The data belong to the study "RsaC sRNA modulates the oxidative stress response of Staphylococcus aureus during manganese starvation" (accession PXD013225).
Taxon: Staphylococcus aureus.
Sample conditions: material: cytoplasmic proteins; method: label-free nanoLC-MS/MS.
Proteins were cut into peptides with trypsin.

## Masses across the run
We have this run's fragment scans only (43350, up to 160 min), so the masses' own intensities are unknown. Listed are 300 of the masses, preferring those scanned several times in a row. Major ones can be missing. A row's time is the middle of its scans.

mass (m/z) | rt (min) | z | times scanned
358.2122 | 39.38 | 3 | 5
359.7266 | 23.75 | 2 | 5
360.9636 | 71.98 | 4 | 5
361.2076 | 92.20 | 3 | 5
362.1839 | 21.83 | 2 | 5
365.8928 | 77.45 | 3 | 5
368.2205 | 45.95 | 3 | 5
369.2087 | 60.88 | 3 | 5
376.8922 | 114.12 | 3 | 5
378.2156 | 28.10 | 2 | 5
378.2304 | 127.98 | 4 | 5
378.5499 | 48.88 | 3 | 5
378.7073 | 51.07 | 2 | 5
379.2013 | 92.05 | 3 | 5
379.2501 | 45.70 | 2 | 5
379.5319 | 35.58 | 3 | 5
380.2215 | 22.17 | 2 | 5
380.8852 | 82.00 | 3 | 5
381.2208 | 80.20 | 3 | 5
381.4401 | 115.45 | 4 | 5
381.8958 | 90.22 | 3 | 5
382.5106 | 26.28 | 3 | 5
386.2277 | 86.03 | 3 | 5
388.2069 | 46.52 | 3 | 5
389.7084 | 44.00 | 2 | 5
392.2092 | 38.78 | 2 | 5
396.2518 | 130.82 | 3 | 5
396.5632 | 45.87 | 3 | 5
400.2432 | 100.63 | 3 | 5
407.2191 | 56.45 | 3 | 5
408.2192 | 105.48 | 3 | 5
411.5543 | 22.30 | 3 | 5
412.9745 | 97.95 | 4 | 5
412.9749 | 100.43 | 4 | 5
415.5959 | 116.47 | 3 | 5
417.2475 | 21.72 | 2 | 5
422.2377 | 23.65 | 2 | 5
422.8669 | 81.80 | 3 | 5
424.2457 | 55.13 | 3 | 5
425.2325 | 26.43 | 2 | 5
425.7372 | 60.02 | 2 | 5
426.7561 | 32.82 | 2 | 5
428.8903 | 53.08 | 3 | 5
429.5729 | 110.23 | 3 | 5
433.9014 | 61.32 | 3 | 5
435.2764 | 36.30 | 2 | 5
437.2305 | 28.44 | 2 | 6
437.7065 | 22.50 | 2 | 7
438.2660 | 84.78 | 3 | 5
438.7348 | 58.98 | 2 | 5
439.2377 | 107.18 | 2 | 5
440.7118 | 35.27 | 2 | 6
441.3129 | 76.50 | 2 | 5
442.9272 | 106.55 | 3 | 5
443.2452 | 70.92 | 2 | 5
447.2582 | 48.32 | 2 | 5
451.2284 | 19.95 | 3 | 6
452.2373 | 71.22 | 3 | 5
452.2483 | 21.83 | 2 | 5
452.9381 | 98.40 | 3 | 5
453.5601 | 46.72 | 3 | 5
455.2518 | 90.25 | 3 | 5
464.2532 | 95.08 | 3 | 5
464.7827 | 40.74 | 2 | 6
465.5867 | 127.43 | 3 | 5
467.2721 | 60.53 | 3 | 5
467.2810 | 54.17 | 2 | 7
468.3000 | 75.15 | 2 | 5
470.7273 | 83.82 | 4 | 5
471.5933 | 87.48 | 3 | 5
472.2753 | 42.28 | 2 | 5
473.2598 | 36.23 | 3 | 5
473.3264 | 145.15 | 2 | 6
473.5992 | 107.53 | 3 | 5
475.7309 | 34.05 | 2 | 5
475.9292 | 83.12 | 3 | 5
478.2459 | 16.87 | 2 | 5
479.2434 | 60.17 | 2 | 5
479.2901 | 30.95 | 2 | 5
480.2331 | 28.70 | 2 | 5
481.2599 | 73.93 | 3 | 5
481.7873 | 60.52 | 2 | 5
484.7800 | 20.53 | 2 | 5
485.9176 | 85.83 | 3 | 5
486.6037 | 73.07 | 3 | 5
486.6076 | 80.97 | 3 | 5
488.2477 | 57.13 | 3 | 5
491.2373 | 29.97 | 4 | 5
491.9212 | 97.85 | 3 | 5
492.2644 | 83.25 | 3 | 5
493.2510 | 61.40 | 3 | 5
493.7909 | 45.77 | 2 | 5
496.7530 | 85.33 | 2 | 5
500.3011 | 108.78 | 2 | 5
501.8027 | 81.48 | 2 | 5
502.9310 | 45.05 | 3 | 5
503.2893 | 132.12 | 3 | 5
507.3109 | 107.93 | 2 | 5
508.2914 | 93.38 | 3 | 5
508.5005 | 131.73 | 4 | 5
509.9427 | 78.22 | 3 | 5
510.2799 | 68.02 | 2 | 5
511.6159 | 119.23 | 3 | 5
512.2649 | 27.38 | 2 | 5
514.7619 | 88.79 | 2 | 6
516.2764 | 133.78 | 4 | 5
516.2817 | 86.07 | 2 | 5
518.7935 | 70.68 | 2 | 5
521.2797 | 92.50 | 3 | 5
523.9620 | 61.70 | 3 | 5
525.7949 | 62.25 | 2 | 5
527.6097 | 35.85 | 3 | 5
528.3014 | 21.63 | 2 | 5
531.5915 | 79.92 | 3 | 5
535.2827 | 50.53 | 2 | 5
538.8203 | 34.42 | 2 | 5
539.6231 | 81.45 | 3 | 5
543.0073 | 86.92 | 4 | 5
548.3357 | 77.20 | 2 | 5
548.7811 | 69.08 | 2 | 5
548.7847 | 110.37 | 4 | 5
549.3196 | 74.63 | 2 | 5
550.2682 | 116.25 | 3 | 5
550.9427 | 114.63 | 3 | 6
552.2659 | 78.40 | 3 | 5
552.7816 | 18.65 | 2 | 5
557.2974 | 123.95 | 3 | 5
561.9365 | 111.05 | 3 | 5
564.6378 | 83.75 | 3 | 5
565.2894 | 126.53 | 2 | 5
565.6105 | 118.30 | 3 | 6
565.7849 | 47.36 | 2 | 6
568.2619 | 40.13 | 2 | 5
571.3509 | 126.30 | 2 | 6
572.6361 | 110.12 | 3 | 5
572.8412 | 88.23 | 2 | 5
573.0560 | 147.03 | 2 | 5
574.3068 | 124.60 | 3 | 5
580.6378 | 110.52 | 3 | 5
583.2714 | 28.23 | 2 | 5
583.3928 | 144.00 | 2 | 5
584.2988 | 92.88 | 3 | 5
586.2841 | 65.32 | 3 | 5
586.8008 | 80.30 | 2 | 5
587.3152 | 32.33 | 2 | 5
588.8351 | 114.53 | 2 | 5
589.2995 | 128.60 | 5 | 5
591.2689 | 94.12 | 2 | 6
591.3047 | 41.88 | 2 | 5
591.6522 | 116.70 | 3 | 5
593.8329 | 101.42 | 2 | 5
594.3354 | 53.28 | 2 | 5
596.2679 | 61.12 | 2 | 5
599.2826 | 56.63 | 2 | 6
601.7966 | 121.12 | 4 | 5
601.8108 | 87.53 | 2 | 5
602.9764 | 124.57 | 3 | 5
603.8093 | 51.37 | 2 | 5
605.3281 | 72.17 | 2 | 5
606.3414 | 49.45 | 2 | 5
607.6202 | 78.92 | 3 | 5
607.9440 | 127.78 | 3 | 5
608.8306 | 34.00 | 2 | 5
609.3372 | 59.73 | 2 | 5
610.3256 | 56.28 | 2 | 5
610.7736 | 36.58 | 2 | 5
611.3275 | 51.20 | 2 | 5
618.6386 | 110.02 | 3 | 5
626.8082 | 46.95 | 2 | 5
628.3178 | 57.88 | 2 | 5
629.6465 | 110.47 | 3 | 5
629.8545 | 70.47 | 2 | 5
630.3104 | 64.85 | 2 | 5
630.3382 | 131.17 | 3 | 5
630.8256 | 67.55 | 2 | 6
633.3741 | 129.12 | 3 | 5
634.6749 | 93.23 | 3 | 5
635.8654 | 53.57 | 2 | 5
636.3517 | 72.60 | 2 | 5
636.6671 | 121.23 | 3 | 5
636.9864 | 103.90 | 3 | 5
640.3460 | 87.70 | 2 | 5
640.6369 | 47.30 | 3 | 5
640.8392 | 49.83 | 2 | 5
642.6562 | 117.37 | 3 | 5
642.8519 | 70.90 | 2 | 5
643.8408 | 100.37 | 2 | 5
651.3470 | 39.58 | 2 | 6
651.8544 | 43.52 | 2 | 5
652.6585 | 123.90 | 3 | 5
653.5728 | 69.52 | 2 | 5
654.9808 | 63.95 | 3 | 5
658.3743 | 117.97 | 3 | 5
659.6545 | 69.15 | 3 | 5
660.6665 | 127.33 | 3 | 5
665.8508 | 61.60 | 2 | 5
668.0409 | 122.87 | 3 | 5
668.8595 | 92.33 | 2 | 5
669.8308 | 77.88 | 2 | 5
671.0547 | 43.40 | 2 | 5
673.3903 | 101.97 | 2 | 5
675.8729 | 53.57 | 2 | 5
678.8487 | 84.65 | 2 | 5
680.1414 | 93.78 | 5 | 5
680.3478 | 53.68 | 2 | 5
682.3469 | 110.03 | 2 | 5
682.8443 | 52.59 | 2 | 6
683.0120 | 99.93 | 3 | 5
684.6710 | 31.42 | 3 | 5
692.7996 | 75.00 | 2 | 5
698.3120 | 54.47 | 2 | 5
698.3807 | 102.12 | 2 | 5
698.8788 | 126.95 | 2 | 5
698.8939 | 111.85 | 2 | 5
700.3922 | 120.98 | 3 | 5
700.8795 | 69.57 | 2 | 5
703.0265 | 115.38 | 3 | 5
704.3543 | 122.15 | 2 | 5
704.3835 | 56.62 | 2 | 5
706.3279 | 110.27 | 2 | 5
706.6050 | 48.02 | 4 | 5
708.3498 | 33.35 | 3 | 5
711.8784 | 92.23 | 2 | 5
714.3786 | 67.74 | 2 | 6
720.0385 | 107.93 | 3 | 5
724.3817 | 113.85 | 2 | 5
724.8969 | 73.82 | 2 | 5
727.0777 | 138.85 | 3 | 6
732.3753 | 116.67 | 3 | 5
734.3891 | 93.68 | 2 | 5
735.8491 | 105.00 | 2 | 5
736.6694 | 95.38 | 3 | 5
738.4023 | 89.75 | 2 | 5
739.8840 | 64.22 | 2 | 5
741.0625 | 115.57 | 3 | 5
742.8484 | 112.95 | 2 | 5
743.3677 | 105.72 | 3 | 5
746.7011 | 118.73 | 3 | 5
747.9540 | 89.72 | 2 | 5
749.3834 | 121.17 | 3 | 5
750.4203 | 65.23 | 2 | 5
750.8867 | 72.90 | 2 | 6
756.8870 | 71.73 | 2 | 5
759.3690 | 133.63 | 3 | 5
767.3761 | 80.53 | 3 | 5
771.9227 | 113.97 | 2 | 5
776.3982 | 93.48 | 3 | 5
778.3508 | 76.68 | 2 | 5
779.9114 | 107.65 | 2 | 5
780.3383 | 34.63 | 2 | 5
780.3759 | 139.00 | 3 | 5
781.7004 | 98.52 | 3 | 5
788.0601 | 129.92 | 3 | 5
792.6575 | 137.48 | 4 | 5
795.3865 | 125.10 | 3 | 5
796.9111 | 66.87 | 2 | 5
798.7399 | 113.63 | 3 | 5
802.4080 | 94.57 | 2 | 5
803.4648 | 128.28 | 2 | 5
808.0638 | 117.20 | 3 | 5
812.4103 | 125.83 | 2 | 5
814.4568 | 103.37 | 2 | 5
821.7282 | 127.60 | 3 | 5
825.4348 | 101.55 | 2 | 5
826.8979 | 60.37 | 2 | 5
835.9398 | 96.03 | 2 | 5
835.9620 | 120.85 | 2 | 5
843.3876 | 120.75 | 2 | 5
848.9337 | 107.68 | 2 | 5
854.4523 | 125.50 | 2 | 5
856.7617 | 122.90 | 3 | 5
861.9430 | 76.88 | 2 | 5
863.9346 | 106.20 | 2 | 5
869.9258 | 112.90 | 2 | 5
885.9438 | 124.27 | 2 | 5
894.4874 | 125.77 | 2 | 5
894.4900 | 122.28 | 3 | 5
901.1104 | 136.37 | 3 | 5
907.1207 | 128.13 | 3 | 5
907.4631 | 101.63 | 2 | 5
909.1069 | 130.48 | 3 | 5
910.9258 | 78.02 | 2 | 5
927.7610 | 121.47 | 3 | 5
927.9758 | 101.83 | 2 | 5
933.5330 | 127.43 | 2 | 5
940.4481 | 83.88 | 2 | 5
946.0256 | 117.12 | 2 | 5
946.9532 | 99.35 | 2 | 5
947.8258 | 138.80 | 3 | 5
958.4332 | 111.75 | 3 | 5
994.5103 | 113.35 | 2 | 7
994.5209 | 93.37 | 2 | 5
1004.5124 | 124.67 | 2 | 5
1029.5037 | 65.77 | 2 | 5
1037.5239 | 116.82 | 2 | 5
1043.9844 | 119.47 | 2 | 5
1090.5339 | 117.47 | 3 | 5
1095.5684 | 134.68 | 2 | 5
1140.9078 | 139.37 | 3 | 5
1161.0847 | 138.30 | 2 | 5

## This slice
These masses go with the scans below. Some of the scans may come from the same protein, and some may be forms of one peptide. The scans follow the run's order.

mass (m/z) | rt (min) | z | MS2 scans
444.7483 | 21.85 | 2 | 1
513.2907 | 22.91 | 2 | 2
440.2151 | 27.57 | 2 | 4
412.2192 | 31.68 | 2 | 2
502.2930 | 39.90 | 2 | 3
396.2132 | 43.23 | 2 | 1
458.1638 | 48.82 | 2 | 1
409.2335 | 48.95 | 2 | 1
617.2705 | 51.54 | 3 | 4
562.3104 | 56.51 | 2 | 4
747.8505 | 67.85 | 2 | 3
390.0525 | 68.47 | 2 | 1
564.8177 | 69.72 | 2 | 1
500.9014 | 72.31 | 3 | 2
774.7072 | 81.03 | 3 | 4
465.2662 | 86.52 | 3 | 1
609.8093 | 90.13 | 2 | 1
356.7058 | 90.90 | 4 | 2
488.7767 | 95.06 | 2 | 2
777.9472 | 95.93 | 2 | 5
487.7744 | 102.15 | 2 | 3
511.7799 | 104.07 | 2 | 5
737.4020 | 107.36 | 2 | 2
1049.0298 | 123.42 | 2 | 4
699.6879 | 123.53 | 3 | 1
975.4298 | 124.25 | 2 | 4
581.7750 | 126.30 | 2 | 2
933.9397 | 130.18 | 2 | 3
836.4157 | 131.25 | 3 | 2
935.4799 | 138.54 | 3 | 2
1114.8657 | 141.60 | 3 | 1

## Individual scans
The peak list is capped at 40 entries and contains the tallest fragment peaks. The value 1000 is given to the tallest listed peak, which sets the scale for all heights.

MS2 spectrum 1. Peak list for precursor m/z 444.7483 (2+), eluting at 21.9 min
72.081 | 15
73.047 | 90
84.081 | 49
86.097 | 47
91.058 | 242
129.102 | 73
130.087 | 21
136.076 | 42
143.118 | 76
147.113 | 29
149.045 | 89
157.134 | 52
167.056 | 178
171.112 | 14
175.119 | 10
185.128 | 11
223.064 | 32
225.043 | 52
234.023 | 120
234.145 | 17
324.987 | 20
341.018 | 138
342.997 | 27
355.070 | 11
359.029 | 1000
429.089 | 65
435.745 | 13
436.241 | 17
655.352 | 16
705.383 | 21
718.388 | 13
ID: GIDRVNSK
ID confidence: 90%
Alternative assignments: none in contention
Source protein: Redox-sensing transcriptional repressor Rex (rex, P60385)
Matched peaks: y1 at 147.113, y2 at 234.145, y6 at 718.388, b2 at 171.112, b6 at 655.352, y1-H2O at 129.102, y1-NH3 at 130.087, a2 at 143.118, prec-H2O++ at 435.745, prec-NH3++ at 436.241, imm. V at 72.081, imm. K-NH3 at 84.081, imm. L/I at 86.097

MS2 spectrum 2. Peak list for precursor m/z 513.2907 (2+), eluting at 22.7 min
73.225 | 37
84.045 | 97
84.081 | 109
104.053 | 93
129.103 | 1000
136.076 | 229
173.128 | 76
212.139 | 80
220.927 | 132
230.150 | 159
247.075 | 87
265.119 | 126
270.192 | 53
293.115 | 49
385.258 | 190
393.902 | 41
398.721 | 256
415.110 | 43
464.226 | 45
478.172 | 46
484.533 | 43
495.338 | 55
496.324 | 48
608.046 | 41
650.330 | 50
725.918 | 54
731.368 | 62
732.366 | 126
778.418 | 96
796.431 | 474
ID: TKPTQHSVK
ID confidence: 40%
Alternative assignments: none in contention
Source protein: CTP synthase (pyrG, P65923), if the peptide is right
Matched peaks: y7 at 796.431, y7++ at 398.721, b2 at 230.150, y1-H2O at 129.103, y7-H2O at 778.418, b2-H2O at 212.139, int(PTQH) at 464.226, int(PTQHSV) at 650.330, imm. Q-NH3 at 84.045, imm. K-NH3 at 84.081

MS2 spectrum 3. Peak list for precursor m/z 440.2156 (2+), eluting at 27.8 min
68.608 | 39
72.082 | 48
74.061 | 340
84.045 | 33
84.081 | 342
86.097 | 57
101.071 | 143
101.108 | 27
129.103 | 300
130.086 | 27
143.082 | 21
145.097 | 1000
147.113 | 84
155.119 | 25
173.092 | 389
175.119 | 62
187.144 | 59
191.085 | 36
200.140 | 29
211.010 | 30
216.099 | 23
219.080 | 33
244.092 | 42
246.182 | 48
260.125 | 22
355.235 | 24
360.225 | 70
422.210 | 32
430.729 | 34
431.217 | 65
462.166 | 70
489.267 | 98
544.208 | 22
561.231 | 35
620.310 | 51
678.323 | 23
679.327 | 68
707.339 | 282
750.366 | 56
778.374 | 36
ID: TASMENVK
ID confidence: 99%
Alternative assignments: none in contention
Source protein: Demethylmenaquinone methyltransferase (menG, P67061)
Matched peaks: y1 at 147.113, y2 at 246.182, y3 at 360.225, y4 at 489.267, y5 at 620.310, y6 at 707.339, y7 at 778.374, b2 at 173.092, b3 at 260.125, y1-H2O at 129.103, y1-NH3 at 130.086, a1 at 74.061, a2 at 145.097, int(SM-CO) at 191.085, int(EN-CO) at 216.099, int(SM) at 219.080, int(EN) at 244.092, int(SMEN) at 462.166, imm. V at 72.082, imm. E-H2O at 84.045, imm. K-NH3 at 84.081, imm. K at 101.108

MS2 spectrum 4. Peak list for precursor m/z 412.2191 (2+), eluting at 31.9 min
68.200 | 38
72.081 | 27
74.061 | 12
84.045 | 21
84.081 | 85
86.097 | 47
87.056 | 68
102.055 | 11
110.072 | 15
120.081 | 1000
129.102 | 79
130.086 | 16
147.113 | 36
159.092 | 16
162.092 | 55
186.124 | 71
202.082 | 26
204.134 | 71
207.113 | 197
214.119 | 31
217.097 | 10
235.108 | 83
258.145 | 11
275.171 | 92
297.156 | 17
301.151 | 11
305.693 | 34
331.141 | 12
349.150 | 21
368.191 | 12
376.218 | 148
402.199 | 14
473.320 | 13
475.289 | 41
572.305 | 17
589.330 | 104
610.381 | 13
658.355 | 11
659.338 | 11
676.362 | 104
ID: FSNVTAGK
ID confidence: 99%
Alternative assignments: none in contention
Source protein: CTP synthase (pyrG, P65923)
Matched peaks: y1 at 147.113, y2 at 204.134, y3 at 275.171, y4 at 376.218, y5 at 475.289, y6 at 589.330, y7 at 676.362, b2 at 235.108, b3 at 349.150, y1-H2O at 129.102, y1-NH3 at 130.086, y2-H2O at 186.124, y3-NH3 at 258.145, y6-NH3 at 572.305, y7-H2O at 658.355, y7-NH3 at 659.338, b2-H2O at 217.097, b3-H2O at 331.141, a2 at 207.113, int(SN) at 202.082, int(NV) at 214.119, int(SNV) at 301.151, int(SNVT) at 402.199, imm. V at 72.081, imm. T at 74.061, imm. K-NH3 at 84.081, imm. N at 87.056, imm. F at 120.081

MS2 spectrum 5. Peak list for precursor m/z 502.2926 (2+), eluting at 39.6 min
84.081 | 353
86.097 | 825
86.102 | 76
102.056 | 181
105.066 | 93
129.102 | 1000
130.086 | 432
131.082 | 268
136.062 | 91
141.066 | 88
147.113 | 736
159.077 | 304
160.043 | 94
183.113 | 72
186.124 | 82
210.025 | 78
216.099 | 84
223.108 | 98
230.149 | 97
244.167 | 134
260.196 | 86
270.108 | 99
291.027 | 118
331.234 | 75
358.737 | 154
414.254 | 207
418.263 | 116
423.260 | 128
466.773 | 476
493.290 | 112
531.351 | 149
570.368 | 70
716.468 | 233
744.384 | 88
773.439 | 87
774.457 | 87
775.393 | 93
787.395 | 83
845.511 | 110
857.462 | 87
ID: ASEGKISAIK
ID confidence: 99%
Alternative assignments: none in contention
Source protein: CTP synthase (pyrG, P65923)
Matched peaks: y1 at 147.113, y2 at 260.196, y3 at 331.234, y4 at 418.263, y5 at 531.351, y7 at 716.468, y7++ at 358.737, y8 at 845.511, y8++ at 423.260, y9++ at 466.773, b2 at 159.077, b8 at 744.384, b9 at 857.462, y1-H2O at 129.102, y1-NH3 at 130.086, y8-H2O++ at 414.254, b2-H2O at 141.066, b3-H2O at 270.108, a2 at 131.082, prec-H2O++ at 493.290, int(GK) at 186.124, imm. K-NH3 at 84.081, imm. L/I at 86.097, imm. E at 102.056

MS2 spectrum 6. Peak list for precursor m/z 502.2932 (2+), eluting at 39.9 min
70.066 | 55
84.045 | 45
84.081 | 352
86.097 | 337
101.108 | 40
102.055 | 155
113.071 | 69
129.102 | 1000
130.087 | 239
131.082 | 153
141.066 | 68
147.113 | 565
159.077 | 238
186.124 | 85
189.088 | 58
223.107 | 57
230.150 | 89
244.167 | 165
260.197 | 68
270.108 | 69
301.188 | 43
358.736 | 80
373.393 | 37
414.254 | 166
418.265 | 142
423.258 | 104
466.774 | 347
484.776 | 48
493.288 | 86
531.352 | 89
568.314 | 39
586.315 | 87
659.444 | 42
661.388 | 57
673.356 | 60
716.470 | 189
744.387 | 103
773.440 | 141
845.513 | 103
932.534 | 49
Same precursor as scan 5 and at about the same time. Recurring here: that scan's y2, y4, y5, y7, y7++, y8, y8++ and y9++.
ID: ASEGKISAIK
ID confidence: 99%
Alternative assignments: none in contention
Source protein: CTP synthase (pyrG, P65923)
Matched peaks: y1 at 147.113, y2 at 260.197, y4 at 418.265, y5 at 531.352, y6 at 659.444, y7 at 716.470, y7++ at 358.736, y8 at 845.513, y8++ at 423.258, y9 at 932.534, y9++ at 466.774, b2 at 159.077, b6 at 586.315, b7 at 673.356, b8 at 744.387, y1-H2O at 129.102, y1-NH3 at 130.087, y8-H2O++ at 414.254, b2-H2O at 141.066, b3-H2O at 270.108, b6-H2O at 568.314, a2 at 131.082, prec-H2O++ at 493.288, int(GK) at 186.124, imm. E-H2O at 84.045, imm. K-NH3 at 84.081, imm. L/I at 86.097, imm. K at 101.108, imm. E at 102.055

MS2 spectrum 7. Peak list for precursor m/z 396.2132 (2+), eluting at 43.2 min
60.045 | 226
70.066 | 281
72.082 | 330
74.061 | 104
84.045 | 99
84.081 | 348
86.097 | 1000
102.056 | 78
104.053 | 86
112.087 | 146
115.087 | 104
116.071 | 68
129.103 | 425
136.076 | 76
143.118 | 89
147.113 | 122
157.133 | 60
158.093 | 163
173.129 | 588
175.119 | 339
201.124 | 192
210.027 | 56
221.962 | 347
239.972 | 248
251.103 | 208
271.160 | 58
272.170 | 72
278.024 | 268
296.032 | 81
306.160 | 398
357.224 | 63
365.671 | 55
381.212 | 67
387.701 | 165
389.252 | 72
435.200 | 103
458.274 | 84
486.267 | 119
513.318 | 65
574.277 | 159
ID: no reliable match

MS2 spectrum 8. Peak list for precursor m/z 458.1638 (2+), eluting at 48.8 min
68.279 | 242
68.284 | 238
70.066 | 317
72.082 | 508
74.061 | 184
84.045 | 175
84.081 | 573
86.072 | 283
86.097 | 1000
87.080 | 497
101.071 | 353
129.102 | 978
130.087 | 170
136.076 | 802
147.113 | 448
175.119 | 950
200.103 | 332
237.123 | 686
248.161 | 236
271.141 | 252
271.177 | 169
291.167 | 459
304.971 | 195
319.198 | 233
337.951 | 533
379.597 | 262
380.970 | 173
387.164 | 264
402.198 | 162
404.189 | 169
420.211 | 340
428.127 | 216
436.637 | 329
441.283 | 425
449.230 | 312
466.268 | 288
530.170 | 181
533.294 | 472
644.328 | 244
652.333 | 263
ID: unassigned

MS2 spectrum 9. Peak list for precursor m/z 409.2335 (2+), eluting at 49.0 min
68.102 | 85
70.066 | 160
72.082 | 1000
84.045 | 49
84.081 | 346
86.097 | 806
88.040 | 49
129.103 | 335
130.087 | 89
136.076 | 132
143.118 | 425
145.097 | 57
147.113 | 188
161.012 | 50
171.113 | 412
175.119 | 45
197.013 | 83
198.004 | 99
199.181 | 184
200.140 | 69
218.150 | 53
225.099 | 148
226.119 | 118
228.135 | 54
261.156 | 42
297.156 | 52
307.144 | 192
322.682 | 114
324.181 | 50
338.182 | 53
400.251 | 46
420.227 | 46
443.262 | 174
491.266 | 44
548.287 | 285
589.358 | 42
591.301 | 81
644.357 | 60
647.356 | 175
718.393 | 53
ID: VAVGALC(+57.02)K
ID confidence: 99%
Alternative assignments: none in contention
Source protein: Chorismate synthase (aroC, P63613)
Matched peaks: y1 at 147.113, y2 at 307.144, y3 at 420.227, y4 at 491.266, y5 at 548.287, y6 at 647.356, y6++ at 324.181, y7 at 718.393, b2 at 171.113, y1-H2O at 129.103, y1-NH3 at 130.087, a2 at 143.118, int(AVG) at 228.135, imm. V at 72.082, imm. K-NH3 at 84.081, imm. L/I at 86.097

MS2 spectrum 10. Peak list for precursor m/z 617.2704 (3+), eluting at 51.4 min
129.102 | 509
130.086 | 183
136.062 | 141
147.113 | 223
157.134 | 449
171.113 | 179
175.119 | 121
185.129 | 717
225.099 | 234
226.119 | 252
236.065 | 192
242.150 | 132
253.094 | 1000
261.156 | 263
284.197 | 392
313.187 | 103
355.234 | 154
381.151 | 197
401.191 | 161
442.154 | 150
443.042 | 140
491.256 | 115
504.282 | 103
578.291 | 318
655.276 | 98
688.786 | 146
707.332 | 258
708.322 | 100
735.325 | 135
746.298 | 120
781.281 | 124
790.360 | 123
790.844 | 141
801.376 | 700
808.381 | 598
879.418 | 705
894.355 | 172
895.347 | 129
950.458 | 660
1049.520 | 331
ID: DHQSDESIHPNDDVNK
ID confidence: 90%
Alternative assignments: none in contention
Source protein: Fumarate hydratase class II (fumC, A0A6B1RPN1)
Matched peaks: y1 at 147.113, y2 at 261.156, y7 at 801.376, y7++ at 401.191, y13++ at 735.325, b2 at 253.094, b3 at 381.151, y1-H2O at 129.102, y1-NH3 at 130.086, y14-H2O++ at 790.360, y14-NH3++ at 790.844, b7-H2O at 781.281, b8-H2O at 894.355, b8-NH3 at 895.347, a2 at 225.099, int(PNDD) at 442.154
Another precursor seems to contribute: AIVAATESGSTAR, 2+, precursor 617.33. Ions: y1 at 175.119, b2 at 185.129, b3 at 284.197, b4 at 355.234, y5 at 491.256, y6 at 578.291, y7 at 707.332, y8 at 808.381, y9 at 879.418, y10 at 950.458, y11 at 1049.520

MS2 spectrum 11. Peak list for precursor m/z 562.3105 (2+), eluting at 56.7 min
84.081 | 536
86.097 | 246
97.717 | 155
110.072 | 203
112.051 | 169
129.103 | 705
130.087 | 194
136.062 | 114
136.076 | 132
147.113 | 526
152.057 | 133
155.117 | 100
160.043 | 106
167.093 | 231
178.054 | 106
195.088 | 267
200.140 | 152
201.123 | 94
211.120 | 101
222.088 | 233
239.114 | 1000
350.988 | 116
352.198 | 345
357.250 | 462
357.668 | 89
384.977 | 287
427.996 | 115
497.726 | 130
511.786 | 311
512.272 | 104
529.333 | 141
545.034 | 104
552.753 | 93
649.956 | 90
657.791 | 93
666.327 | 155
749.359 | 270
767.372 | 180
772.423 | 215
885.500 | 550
ID: THLQDATPIK
ID confidence: 99%
Alternative assignments: none in contention
Source protein: Fumarate hydratase class II (fumC, A0A6B1RPN1)
Matched peaks: y1 at 147.113, y3 at 357.250, y5 at 529.333, y7 at 772.423, y8 at 885.500, y9++ at 511.786, b2 at 239.114, b3 at 352.198, b6 at 666.327, b7 at 767.372, y1-H2O at 129.103, y1-NH3 at 130.087, b7-H2O at 749.359, a2 at 211.120, imm. K-NH3 at 84.081, imm. L/I at 86.097, imm. H at 110.072

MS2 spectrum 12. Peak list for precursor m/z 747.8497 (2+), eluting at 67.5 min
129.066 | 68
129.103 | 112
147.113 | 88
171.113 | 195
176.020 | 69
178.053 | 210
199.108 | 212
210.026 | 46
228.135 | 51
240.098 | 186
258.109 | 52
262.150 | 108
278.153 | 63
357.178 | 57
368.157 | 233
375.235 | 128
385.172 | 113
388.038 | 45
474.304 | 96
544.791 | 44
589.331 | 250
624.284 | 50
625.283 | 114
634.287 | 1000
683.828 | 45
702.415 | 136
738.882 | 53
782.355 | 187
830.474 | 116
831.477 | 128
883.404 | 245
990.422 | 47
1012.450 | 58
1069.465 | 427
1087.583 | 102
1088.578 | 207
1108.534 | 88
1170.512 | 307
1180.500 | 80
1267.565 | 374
ID: not identified

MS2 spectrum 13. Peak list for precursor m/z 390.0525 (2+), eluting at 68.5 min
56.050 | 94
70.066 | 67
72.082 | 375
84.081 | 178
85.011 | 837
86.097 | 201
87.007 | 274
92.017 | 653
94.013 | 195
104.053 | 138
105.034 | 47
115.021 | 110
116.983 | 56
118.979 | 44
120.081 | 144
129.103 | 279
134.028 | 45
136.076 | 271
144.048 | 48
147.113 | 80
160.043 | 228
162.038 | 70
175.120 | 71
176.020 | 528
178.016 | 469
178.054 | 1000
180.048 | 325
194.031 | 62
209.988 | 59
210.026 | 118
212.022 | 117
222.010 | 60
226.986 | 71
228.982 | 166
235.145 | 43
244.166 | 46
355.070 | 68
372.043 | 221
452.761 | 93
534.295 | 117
ID: unassigned

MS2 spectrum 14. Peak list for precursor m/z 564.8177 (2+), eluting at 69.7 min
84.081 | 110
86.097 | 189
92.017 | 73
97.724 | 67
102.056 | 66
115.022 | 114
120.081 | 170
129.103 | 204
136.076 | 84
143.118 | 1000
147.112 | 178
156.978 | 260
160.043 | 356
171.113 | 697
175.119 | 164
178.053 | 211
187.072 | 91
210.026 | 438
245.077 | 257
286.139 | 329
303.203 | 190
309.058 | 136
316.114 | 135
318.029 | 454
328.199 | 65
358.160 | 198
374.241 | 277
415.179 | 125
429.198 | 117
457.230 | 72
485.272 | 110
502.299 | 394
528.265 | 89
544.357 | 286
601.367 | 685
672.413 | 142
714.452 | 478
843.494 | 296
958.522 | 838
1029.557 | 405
ID: VADELVQAGVK
ID confidence: 99%
Alternative assignments: none in contention
Source protein: Redox-sensing transcriptional repressor Rex (rex, P60385)
Matched peaks: y1 at 147.112, y3 at 303.203, y4 at 374.241, y5 at 502.299, y6 at 601.367, y7 at 714.452, y8 at 843.494, y9 at 958.522, y10 at 1029.557, b2 at 171.113, b3 at 286.139, b4 at 415.179, b5 at 528.265, y1-H2O at 129.103, y5-NH3 at 485.272, a2 at 143.118, int(AD) at 187.072, int(DE) at 245.077, int(ADE) at 316.114, int(DEL) at 358.160, int(ADEL) at 429.198, int(DELV) at 457.230, imm. K-NH3 at 84.081, imm. L/I at 86.097, imm. E at 102.056

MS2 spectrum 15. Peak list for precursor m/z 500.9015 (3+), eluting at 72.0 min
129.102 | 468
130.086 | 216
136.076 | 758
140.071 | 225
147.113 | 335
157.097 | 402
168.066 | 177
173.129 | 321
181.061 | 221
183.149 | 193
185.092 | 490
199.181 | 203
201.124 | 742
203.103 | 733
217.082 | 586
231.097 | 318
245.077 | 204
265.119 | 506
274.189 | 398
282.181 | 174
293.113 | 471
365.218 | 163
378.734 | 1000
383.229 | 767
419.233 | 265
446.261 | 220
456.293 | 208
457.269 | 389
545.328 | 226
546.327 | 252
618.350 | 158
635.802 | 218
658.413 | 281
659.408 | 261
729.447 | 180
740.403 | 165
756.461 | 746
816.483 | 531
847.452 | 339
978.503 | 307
ID: TEYEMTQDLKDK
ID confidence: 90%
Alternative assignments: none in contention
Source protein: CTP synthase (pyrG, P65923)
Matched peaks: y1 at 147.113, y5 at 618.350, y7 at 847.452, y8 at 978.503, y10++ at 635.802, b2 at 231.097, y1-H2O at 129.102, y1-NH3 at 130.086, a2 at 203.103, imm. Y at 136.076

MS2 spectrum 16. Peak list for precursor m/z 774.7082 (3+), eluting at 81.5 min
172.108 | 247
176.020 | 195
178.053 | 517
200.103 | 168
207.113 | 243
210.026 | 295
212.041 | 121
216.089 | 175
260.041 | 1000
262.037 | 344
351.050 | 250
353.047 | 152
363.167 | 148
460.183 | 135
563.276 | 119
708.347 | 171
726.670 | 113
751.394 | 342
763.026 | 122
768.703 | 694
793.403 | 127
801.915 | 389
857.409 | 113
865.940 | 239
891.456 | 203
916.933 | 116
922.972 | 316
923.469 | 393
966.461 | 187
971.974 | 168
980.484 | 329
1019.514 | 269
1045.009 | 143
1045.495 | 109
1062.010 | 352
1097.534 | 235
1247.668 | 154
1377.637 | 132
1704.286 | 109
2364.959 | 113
ID: unknown

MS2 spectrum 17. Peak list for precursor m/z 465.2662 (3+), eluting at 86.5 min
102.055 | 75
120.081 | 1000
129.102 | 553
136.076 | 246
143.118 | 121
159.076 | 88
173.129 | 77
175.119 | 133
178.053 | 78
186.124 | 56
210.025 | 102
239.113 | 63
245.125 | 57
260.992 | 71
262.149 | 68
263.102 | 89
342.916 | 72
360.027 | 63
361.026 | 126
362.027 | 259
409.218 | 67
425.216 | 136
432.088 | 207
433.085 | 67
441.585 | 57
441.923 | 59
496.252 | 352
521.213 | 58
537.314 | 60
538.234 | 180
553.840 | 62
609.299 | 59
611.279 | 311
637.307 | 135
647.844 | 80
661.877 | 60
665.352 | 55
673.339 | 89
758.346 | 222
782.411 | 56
Compared with scan 6, this peptide measures about 390.20 Da heavier. Shared peaks include that scan's b2. Moved by the same mass, divided by the ion's charge: scan 6's y1 to 537.314 (y4 here), y7++ to 553.840 (y10++ here), y9++ to 661.877 (y12++ here).
ID: ASEGKISAIKYAR
ID confidence: 90%
Alternative assignments: none in contention
Source protein: CTP synthase (pyrG, P65923)
Matched peaks: y1 at 175.119, y3 at 409.218, y4 at 537.314, y10++ at 553.840, y12++ at 661.877, y12+++ at 441.585, b2 at 159.076, b7 at 673.339, imm. E at 102.055, imm. Y at 136.076, y12+++ iso1 at 441.923
Another precursor seems to contribute: THNQGVFDAYSR, 3+, precursor 465.55. Ions: b2 at 239.113, y2 at 262.149, y3 at 425.216, y4 at 496.252, b5 at 538.234, y5 at 611.279, b6 at 637.307, y6 at 758.346

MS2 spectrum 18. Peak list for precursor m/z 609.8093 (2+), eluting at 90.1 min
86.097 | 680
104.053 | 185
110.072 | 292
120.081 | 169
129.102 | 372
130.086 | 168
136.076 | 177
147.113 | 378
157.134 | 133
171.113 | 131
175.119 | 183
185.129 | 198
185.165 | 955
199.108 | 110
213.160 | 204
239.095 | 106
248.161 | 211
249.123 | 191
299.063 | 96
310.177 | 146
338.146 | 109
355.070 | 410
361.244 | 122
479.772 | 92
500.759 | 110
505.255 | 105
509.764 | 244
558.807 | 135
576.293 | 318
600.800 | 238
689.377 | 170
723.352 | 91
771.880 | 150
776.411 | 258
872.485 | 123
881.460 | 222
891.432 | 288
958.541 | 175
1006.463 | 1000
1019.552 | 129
ID: VIDDSIAQAMR
ID confidence: 99%
Alternative assignments: none in contention
Source protein: Chorismate synthase (aroC, P63613)
Matched peaks: y1 at 175.119, y4 at 505.255, y5 at 576.293, y6 at 689.377, y7 at 776.411, y8 at 891.432, y9 at 1006.463, b2 at 213.160, b3-H2O at 310.177, a2 at 185.165, prec-H2O++ at 600.800, int(IA-CO) at 157.134, int(IA) at 185.129, imm. L/I at 86.097, imm. M at 104.053

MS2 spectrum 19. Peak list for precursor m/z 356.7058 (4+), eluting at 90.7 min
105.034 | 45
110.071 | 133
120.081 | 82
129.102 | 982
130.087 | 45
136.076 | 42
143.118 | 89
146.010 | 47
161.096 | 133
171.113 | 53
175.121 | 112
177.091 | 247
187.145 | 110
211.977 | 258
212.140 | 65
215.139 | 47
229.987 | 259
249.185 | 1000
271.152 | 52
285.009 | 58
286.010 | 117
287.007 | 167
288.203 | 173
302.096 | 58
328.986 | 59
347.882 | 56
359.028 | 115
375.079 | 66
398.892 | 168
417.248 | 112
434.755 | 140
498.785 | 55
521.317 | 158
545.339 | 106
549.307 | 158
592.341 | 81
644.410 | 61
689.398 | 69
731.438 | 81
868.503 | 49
ID: TKPTQHSVKELR
ID confidence: 99%
Alternative assignments: none in contention
Source protein: CTP synthase (pyrG, P65923)
Matched peaks: y1 at 175.121, y2 at 288.203, y3 at 417.248, y4 at 545.339, y5 at 644.410, y6 at 731.438, y7 at 868.503, y7++ at 434.755, y8++ at 498.785, y9++ at 549.307, y10+++ at 398.892, b2-H2O at 212.140, imm. H at 110.071

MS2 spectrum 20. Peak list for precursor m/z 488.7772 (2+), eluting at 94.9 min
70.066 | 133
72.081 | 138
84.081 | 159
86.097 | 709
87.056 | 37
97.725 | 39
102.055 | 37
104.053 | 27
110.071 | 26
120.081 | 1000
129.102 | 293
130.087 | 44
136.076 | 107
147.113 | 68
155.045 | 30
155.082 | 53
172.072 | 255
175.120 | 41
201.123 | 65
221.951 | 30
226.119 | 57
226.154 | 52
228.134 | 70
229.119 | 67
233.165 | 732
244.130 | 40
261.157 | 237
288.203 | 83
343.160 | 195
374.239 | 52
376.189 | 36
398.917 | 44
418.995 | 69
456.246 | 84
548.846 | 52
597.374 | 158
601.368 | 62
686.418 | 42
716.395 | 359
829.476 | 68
ID: FIDINLNK
ID confidence: 99%
Alternative assignments: none in contention
Source protein: CTP synthase (pyrG, P65923)
Matched peaks: y1 at 147.113, y3 at 374.239, y5 at 601.368, y7 at 829.476, b2 at 261.157, b3 at 376.189, b6 at 716.395, y1-H2O at 129.102, y1-NH3 at 130.087, y2-NH3 at 244.130, a2 at 233.165, int(ID-CO) at 201.123, int(IN) at 228.134, int(ID) at 229.119, int(DIN) at 343.160, int(IDIN) at 456.246, imm. K-NH3 at 84.081, imm. L/I at 86.097, imm. N at 87.056, imm. F at 120.081

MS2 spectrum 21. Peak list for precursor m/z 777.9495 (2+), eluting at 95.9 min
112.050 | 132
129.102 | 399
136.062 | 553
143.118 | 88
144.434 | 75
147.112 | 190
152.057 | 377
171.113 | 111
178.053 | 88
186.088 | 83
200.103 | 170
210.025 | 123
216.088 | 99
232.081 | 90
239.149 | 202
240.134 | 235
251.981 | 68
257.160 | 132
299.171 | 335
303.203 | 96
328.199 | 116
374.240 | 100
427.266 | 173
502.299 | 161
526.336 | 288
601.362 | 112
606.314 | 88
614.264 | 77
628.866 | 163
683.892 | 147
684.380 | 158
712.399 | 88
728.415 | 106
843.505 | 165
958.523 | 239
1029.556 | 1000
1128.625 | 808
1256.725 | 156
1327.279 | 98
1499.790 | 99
Compared with scan 14, the neutral mass is about 426.26 Da heavier. Shared peaks include scan 14's b2, y1, y3, y4, y5, y6, y9 and y10. Moved by the same mass: that scan's b3 to 712.399 (b7 here).
ID: VAQKVADELVQAGVK
ID confidence: 99%
Alternative assignments: none in contention
Source protein: Redox-sensing transcriptional repressor Rex (rex, P60385)
Matched peaks: y1 at 147.112, y3 at 303.203, y4 at 374.240, y5 at 502.299, y6 at 601.362, y9 at 958.523, y10 at 1029.556, y11 at 1128.625, y12 at 1256.725, y12++ at 628.866, y14++ at 728.415, b2 at 171.113, b3 at 299.171, b4 at 427.266, b5 at 526.336, b7 at 712.399, y1-H2O at 129.102, y13-H2O++ at 683.892, y13-NH3++ at 684.380, a2 at 143.118, int(AQ) at 200.103, int(QK) at 257.160, int(AQK) at 328.199

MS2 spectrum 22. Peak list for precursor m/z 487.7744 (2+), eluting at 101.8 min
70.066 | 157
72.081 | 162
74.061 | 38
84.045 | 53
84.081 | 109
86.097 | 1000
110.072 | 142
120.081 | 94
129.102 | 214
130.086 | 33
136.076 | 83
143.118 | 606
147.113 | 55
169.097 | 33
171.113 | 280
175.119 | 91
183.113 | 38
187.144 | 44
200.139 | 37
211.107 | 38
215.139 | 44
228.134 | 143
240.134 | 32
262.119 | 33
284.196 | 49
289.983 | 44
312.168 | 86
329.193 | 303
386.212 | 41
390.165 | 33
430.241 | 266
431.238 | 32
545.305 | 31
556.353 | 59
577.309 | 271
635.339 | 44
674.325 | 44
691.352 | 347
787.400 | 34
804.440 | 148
ID: GILNFTPGR
ID confidence: 99%
Alternative assignments: none in contention
Source protein: Redox-sensing transcriptional repressor Rex (rex, P60385)
Matched peaks: y1 at 175.119, y3 at 329.193, y4 at 430.241, y5 at 577.309, y6 at 691.352, y7 at 804.440, b2 at 171.113, b3 at 284.196, b5 at 545.305, y3-NH3 at 312.168, y6-NH3 at 674.325, a2 at 143.118, int(LN-CO) at 200.139, int(LN) at 228.134, int(NF) at 262.119, imm. P at 70.066, imm. T at 74.061, imm. L/I at 86.097, imm. F at 120.081

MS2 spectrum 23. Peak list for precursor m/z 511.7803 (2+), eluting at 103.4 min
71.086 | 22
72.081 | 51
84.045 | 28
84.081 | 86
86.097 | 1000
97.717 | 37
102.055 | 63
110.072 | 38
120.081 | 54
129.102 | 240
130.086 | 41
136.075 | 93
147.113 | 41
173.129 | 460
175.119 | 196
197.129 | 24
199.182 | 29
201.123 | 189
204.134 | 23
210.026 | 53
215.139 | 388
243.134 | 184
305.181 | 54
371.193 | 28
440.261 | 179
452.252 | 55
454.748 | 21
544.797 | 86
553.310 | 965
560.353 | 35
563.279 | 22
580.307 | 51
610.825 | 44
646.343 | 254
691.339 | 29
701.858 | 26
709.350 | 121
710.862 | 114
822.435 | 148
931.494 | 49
ID: SLIEQFTGK
ID confidence: 99%
Alternative assignments: none in contention
Source protein: Phenol-soluble modulin alpha 1 peptide (psmA1, P0C7Y6)
Matched peaks: y1 at 147.113, y2 at 204.134, y3 at 305.181, y4 at 452.252, y5 at 580.307, y6 at 709.350, y7 at 822.435, b2 at 201.123, y1-H2O at 129.102, y1-NH3 at 130.086, y5-NH3 at 563.279, y6-H2O at 691.339, a2 at 173.129, int(IE-CO) at 215.139, int(IE) at 243.134, int(IEQ) at 371.193, imm. E-H2O at 84.045, imm. K-NH3 at 84.081, imm. L/I at 86.097, imm. E at 102.055, imm. F at 120.081

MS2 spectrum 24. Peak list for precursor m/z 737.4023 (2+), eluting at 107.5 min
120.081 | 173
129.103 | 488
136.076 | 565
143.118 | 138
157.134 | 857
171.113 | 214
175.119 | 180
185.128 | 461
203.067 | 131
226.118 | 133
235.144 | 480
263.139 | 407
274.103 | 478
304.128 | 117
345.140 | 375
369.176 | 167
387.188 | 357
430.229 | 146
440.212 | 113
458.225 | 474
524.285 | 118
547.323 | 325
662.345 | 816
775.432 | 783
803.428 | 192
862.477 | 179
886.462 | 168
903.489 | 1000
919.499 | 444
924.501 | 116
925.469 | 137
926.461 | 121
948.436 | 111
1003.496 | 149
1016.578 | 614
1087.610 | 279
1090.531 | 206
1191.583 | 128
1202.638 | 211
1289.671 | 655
ID: AISDALQIDSATIR
ID confidence: 99%
Alternative assignments: none in contention
Source protein: Redox-sensing transcriptional repressor Rex (rex, P60385)
Matched peaks: y1 at 175.119, y5 at 547.323, y6 at 662.345, y7 at 775.432, y8 at 903.489, y9 at 1016.578, y10 at 1087.610, y11 at 1202.638, y12 at 1289.671, b2 at 185.128, b4 at 387.188, b5 at 458.225, y8-NH3 at 886.462, b4-H2O at 369.176, b5-H2O at 440.212, a2 at 157.134, a5 at 430.229, int(SD) at 203.067, int(SDA) at 274.103

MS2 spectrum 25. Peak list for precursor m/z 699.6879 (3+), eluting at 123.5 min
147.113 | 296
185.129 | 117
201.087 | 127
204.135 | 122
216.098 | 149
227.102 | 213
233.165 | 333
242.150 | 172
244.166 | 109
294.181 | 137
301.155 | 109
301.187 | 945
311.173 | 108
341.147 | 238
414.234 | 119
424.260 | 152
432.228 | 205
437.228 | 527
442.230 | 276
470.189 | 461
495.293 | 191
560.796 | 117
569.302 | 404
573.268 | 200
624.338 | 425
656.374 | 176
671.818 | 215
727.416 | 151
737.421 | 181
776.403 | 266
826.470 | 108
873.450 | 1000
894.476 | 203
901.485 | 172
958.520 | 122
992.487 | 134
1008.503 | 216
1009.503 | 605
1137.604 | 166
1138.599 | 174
ID: AGLAEISIPENEPGSSIMPGK
ID confidence: 90%
Alternative assignments: none in contention
Source protein: Fumarate hydratase class II (fumC, A0A6B1RPN1)
Matched peaks: y1 at 147.113, y2 at 204.135, y3 at 301.187, y4 at 432.228, y8 at 776.403, y9 at 873.450, y9++ at 437.228, y13++ at 671.818, b3 at 242.150, b5 at 442.230, b7-H2O at 624.338, b8-H2O at 737.421, a5 at 414.234, int(LA) at 185.129, int(AE) at 201.087, int(PE) at 227.102, int(PEN) at 341.147, int(PENE) at 470.189, int(PGSSIM) at 573.268

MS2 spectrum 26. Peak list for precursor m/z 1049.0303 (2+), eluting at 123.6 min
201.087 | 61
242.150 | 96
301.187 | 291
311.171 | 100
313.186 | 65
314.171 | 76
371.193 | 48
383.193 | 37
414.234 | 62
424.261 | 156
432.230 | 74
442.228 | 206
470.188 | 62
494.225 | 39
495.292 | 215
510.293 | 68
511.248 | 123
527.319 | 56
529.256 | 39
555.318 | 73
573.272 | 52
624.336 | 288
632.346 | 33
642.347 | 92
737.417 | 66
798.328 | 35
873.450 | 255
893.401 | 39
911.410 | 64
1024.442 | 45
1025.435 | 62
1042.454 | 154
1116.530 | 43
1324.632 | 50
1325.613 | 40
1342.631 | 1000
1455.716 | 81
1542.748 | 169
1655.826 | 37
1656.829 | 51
Same neutral mass as scan 25, in a different charge state and at about the same time. Shared peaks include that scan's b3, b5, y3, y4 and y9.
ID: AGLAEISIPENEPGSSIMPGK
ID confidence: 99%
Alternative assignments: none in contention
Source protein: Fumarate hydratase class II (fumC, A0A6B1RPN1)
Matched peaks: y3 at 301.187, y4 at 432.230, y6 at 632.346, y9 at 873.450, y11 at 1116.530, y13 at 1342.631, y14 at 1455.716, y15 at 1542.748, y16 at 1655.826, b3 at 242.150, b4 at 313.186, b5 at 442.228, b6 at 555.318, b7 at 642.347, y13-H2O at 1324.632, y13-NH3 at 1325.613, b7-H2O at 624.336, b8-H2O at 737.417, a5 at 414.234, a6 at 527.319, int(AE) at 201.087, int(LAE) at 314.171, int(GLAE) at 371.193, int(PENE) at 470.188, int(PGSSIM) at 573.272, y16 iso1 at 1656.829

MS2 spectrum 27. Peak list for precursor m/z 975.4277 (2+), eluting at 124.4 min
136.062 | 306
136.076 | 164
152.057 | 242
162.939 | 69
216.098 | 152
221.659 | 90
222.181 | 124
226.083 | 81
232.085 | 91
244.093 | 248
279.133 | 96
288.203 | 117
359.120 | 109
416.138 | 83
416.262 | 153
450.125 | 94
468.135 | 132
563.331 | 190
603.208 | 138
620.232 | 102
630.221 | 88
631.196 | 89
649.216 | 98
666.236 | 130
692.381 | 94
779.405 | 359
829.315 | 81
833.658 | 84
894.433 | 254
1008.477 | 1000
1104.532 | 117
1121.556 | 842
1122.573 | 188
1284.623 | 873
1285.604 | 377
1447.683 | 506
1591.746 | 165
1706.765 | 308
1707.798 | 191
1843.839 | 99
ID: NEDGSYYLNDSEFQLR
ID confidence: 99%
Alternative assignments: none in contention
Source protein: FMN-dependent NADPH-azoreductase (azo1, Q50H63)
Matched peaks: y2 at 288.203, y3 at 416.262, y4 at 563.331, y6 at 779.405, y7 at 894.433, y8 at 1008.477, y9 at 1121.556, y10 at 1284.623, y11 at 1447.683, y13 at 1591.746, y14 at 1706.765, b2 at 244.093, b3 at 359.120, b4 at 416.138, b6 at 666.236, y9-NH3 at 1104.532, b2-H2O at 226.083, b6-NH3 at 649.216, a2 at 216.098, imm. Y at 136.076

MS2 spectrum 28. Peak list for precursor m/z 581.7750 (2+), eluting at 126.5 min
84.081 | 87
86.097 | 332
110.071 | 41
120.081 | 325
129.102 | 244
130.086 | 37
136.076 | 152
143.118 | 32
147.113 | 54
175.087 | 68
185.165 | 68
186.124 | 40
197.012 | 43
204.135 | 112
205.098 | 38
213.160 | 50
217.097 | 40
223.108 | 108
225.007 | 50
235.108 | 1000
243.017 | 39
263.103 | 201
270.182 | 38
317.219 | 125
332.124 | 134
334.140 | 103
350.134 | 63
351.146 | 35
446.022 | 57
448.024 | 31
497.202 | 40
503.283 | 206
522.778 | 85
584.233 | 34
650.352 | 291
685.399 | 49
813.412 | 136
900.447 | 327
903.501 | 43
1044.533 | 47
ID: DFSYFGELGK
ID confidence: 99%
Alternative assignments: none in contention
Source protein: Redox-sensing transcriptional repressor Rex (rex, P60385)
Matched peaks: y1 at 147.113, y2 at 204.135, y3 at 317.219, y5 at 503.283, y6 at 650.352, y7 at 813.412, y8 at 900.447, b2 at 263.103, b3 at 350.134, y1-H2O at 129.102, y1-NH3 at 130.086, y2-H2O at 186.124, b3-H2O at 332.124, a2 at 235.108, int(FG) at 205.098, int(FGE) at 334.140, int(YFGE) at 497.202, imm. K-NH3 at 84.081, imm. L/I at 86.097, imm. F at 120.081, imm. Y at 136.076

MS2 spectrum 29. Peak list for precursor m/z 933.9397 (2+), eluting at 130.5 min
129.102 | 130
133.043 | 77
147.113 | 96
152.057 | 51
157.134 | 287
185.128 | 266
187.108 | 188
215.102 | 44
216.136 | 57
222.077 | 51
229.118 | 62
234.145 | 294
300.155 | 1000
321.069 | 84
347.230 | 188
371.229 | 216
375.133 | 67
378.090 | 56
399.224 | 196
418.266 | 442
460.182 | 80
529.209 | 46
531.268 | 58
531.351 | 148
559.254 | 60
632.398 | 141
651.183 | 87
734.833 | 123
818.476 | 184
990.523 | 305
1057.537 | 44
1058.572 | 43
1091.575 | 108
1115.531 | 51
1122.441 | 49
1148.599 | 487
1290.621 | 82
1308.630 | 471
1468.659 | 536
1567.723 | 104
ID: ALDVC(+57.02)C(+57.02)GTGDWTIALSK
ID confidence: 99%
Alternative assignments: none in contention
Source protein: Demethylmenaquinone methyltransferase (menG, P67061)
Matched peaks: y1 at 147.113, y2 at 234.145, y3 at 347.230, y4 at 418.266, y5 at 531.351, y6 at 632.398, y7 at 818.476, y9 at 990.523, y10 at 1091.575, y11 at 1148.599, y12 at 1308.630, y13 at 1468.659, y13++ at 734.833, y14 at 1567.723, b2 at 185.128, b3 at 300.155, b4 at 399.224, b5 at 559.254, y1-H2O at 129.102, y2-H2O at 216.136, y12-H2O at 1290.621, a2 at 157.134, a4 at 371.229, int(DV-CO) at 187.108, int(DV) at 215.102, int(LD) at 229.118, int(C(+57.02)C(+57.02)) at 321.069, int(DVC(+57.02)) at 375.133, int(C(+57.02)C(+57.02)G) at 378.090, int(TGDW) at 460.182, imm. C(cam) at 133.043

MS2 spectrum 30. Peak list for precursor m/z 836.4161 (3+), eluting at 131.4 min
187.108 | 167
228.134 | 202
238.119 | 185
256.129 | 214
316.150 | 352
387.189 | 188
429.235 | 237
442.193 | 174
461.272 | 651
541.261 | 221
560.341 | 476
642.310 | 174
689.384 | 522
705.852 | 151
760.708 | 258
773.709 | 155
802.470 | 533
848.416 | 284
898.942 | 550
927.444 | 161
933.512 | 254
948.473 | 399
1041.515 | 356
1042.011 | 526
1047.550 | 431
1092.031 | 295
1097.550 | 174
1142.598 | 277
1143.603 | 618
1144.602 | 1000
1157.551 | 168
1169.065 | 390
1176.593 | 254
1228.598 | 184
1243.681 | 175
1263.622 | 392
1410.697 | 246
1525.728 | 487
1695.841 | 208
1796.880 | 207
ID: AVGPTGEVTGIDFSENMLEVGKEK
ID confidence: 99%
Alternative assignments: none in contention
Source protein: Demethylmenaquinone methyltransferase (menG, P67061)
Matched peaks: y4 at 461.272, y5 at 560.341, y6 at 689.384, y7 at 802.470, y8 at 933.512, y9 at 1047.550, y10 at 1176.593, y11 at 1263.622, y12 at 1410.697, y12++ at 705.852, y13 at 1525.728, y15 at 1695.841, y15++ at 848.416, y16 at 1796.880, y16++ at 898.942, y17++ at 948.473, y19++ at 1041.515, y20++ at 1092.031, y21+++ at 760.708, y22++ at 1169.065, b3 at 228.134, b12 at 1097.550, int(GPT-H2O) at 238.119, int(GPT) at 256.129, int(TGEV) at 387.189, y19++ iso1 at 1042.011

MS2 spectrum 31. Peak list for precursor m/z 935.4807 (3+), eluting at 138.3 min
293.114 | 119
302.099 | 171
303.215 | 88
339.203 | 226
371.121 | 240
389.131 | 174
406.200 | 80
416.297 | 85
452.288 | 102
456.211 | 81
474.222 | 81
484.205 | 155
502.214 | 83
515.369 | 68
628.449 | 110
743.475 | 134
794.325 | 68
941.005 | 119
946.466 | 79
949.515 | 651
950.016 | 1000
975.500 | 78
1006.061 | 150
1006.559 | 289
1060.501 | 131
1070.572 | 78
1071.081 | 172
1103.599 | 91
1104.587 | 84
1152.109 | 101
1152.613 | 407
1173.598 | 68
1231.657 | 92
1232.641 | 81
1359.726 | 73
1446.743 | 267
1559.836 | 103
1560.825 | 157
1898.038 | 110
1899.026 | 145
ID: DADSLYEIPLQLSQQNMDDIVIKR
ID confidence: 99%
Alternative assignments: none in contention
Source protein: CTP synthase (pyrG, P65923)
Matched peaks: y2 at 303.215, y3 at 416.297, y4 at 515.369, y5 at 628.449, y6 at 743.475, y9 at 1103.599, y10 at 1231.657, y11 at 1359.726, y12 at 1446.743, y13 at 1559.836, y16 at 1898.038, y16++ at 949.515, y17++ at 1006.061, y18++ at 1070.572, y19++ at 1152.109, b3 at 302.099, b4 at 389.131, b5 at 502.214, b7 at 794.325, y16-NH3++ at 941.005, b4-H2O at 371.121, b5-H2O at 484.205, a5 at 474.222, int(YE) at 293.114, int(PLQ) at 339.203, int(LYE) at 406.200, int(IPLQ) at 452.288, y16++ iso1 at 950.016, y17++ iso1 at 1006.559, y18++ iso1 at 1071.081, y16 iso1 at 1899.026

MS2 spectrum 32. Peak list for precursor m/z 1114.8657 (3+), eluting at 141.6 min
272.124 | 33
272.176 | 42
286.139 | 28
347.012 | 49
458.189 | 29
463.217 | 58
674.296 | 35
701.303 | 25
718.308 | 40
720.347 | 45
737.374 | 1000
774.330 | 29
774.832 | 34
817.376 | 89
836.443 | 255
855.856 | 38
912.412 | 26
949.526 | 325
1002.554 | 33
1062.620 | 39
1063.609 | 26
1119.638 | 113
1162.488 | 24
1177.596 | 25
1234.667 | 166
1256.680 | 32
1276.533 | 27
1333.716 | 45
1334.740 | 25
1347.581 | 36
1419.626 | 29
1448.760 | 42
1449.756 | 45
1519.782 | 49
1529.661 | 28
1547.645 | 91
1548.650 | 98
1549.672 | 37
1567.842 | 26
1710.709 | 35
ID: WIDSSEVTDENAAEYLADVDGILVPGGFGFR
ID confidence: 99%
Alternative assignments: none in contention
Source protein: CTP synthase (pyrG, P65923)
Matched peaks: y7 at 737.374, y8 at 836.443, y9 at 949.526, y10 at 1062.620, y11 at 1119.638, y12 at 1234.667, y13 at 1333.716, y14 at 1448.760, y15 at 1519.782, b6 at 718.308, b7 at 817.376, b10 at 1162.488, b11 at 1276.533, b12 at 1347.581, b14 at 1547.645, b15 at 1710.709, y7-NH3 at 720.347, b14-H2O at 1529.661, a2 at 272.176, int(AAE) at 272.124, int(ADV) at 286.139, int(YLAD) at 463.217, y14 iso1 at 1449.756, b14 iso1 at 1548.650

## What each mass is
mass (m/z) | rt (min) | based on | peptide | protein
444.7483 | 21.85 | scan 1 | GIDRVNSK | rex
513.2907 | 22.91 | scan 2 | TKPTQHSVK (only a guess) | pyrG, if the peptide is right
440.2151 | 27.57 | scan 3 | TASMENVK | menG
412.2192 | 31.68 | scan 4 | FSNVTAGK | pyrG
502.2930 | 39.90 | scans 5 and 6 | ASEGKISAIK | pyrG
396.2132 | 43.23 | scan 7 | unlabelled | -
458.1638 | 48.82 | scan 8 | unlabelled | -
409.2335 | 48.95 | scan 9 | VAVGALC(+57.02)K | aroC
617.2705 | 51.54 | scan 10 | DHQSDESIHPNDDVNK | fumC
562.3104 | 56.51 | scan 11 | THLQDATPIK | fumC
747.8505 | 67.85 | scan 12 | unlabelled | -
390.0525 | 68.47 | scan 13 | unlabelled | -
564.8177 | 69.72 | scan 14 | VADELVQAGVK | rex
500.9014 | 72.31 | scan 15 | TEYEMTQDLKDK | pyrG
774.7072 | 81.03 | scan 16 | unlabelled | -
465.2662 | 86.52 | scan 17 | ASEGKISAIKYAR | pyrG
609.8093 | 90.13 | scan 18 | VIDDSIAQAMR | aroC
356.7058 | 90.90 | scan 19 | TKPTQHSVKELR | pyrG
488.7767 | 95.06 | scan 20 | FIDINLNK | pyrG
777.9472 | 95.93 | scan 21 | VAQKVADELVQAGVK | rex
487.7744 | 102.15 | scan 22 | GILNFTPGR | rex
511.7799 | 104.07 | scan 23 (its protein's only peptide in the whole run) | SLIEQFTGK | psmA1 (rests on one peptide)
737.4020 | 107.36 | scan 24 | AISDALQIDSATIR | rex
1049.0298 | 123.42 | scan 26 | AGLAEISIPENEPGSSIMPGK | fumC
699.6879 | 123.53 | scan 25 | AGLAEISIPENEPGSSIMPGK | fumC
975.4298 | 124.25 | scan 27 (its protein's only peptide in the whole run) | NEDGSYYLNDSEFQLR | azo1 (rests on one peptide)
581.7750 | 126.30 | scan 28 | DFSYFGELGK | rex
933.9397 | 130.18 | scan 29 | ALDVC(+57.02)C(+57.02)GTGDWTIALSK | menG
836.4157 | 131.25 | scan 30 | AVGPTGEVTGIDFSENMLEVGKEK | menG
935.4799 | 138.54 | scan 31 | DADSLYEIPLQLSQQNMDDIVIKR | pyrG
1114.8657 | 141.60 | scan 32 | WIDSSEVTDENAAEYLADVDGILVPGGFGFR | pyrG

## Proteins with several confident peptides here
- Scans 1, 14, 21, 22, 24 and 28: 6 peptides of Redox-sensing transcriptional repressor Rex (rex, P60385). These scans cover residues 29-50, 52-61 and 158-181 of its 211 residues.
- Scans 3, 29 and 30: 3 peptides of Demethylmenaquinone methyltransferase (menG, P67061). These scans cover residues 53-101 of its 241 residues.
- Scans 4, 5, 6, 15, 17, 19, 20, 31 and 32: 8 peptides of CTP synthase (pyrG, P65923). These scans cover residues 78-93, 189-200, 213-224, 241-264 and 329-372 of its 536 residues. Scan 2 may belong here too.
- Scans 9 and 18: 2 peptides of Chorismate synthase (aroC, P63613). These scans cover residues 142-149 and 191-201 of its 388 residues.
- Scans 10, 11, 25 and 26: 3 peptides of Fumarate hydratase class II (fumC, A0A6B1RPN1). These scans cover residues 119-134, 185-194 and 302-322 of its 461 residues.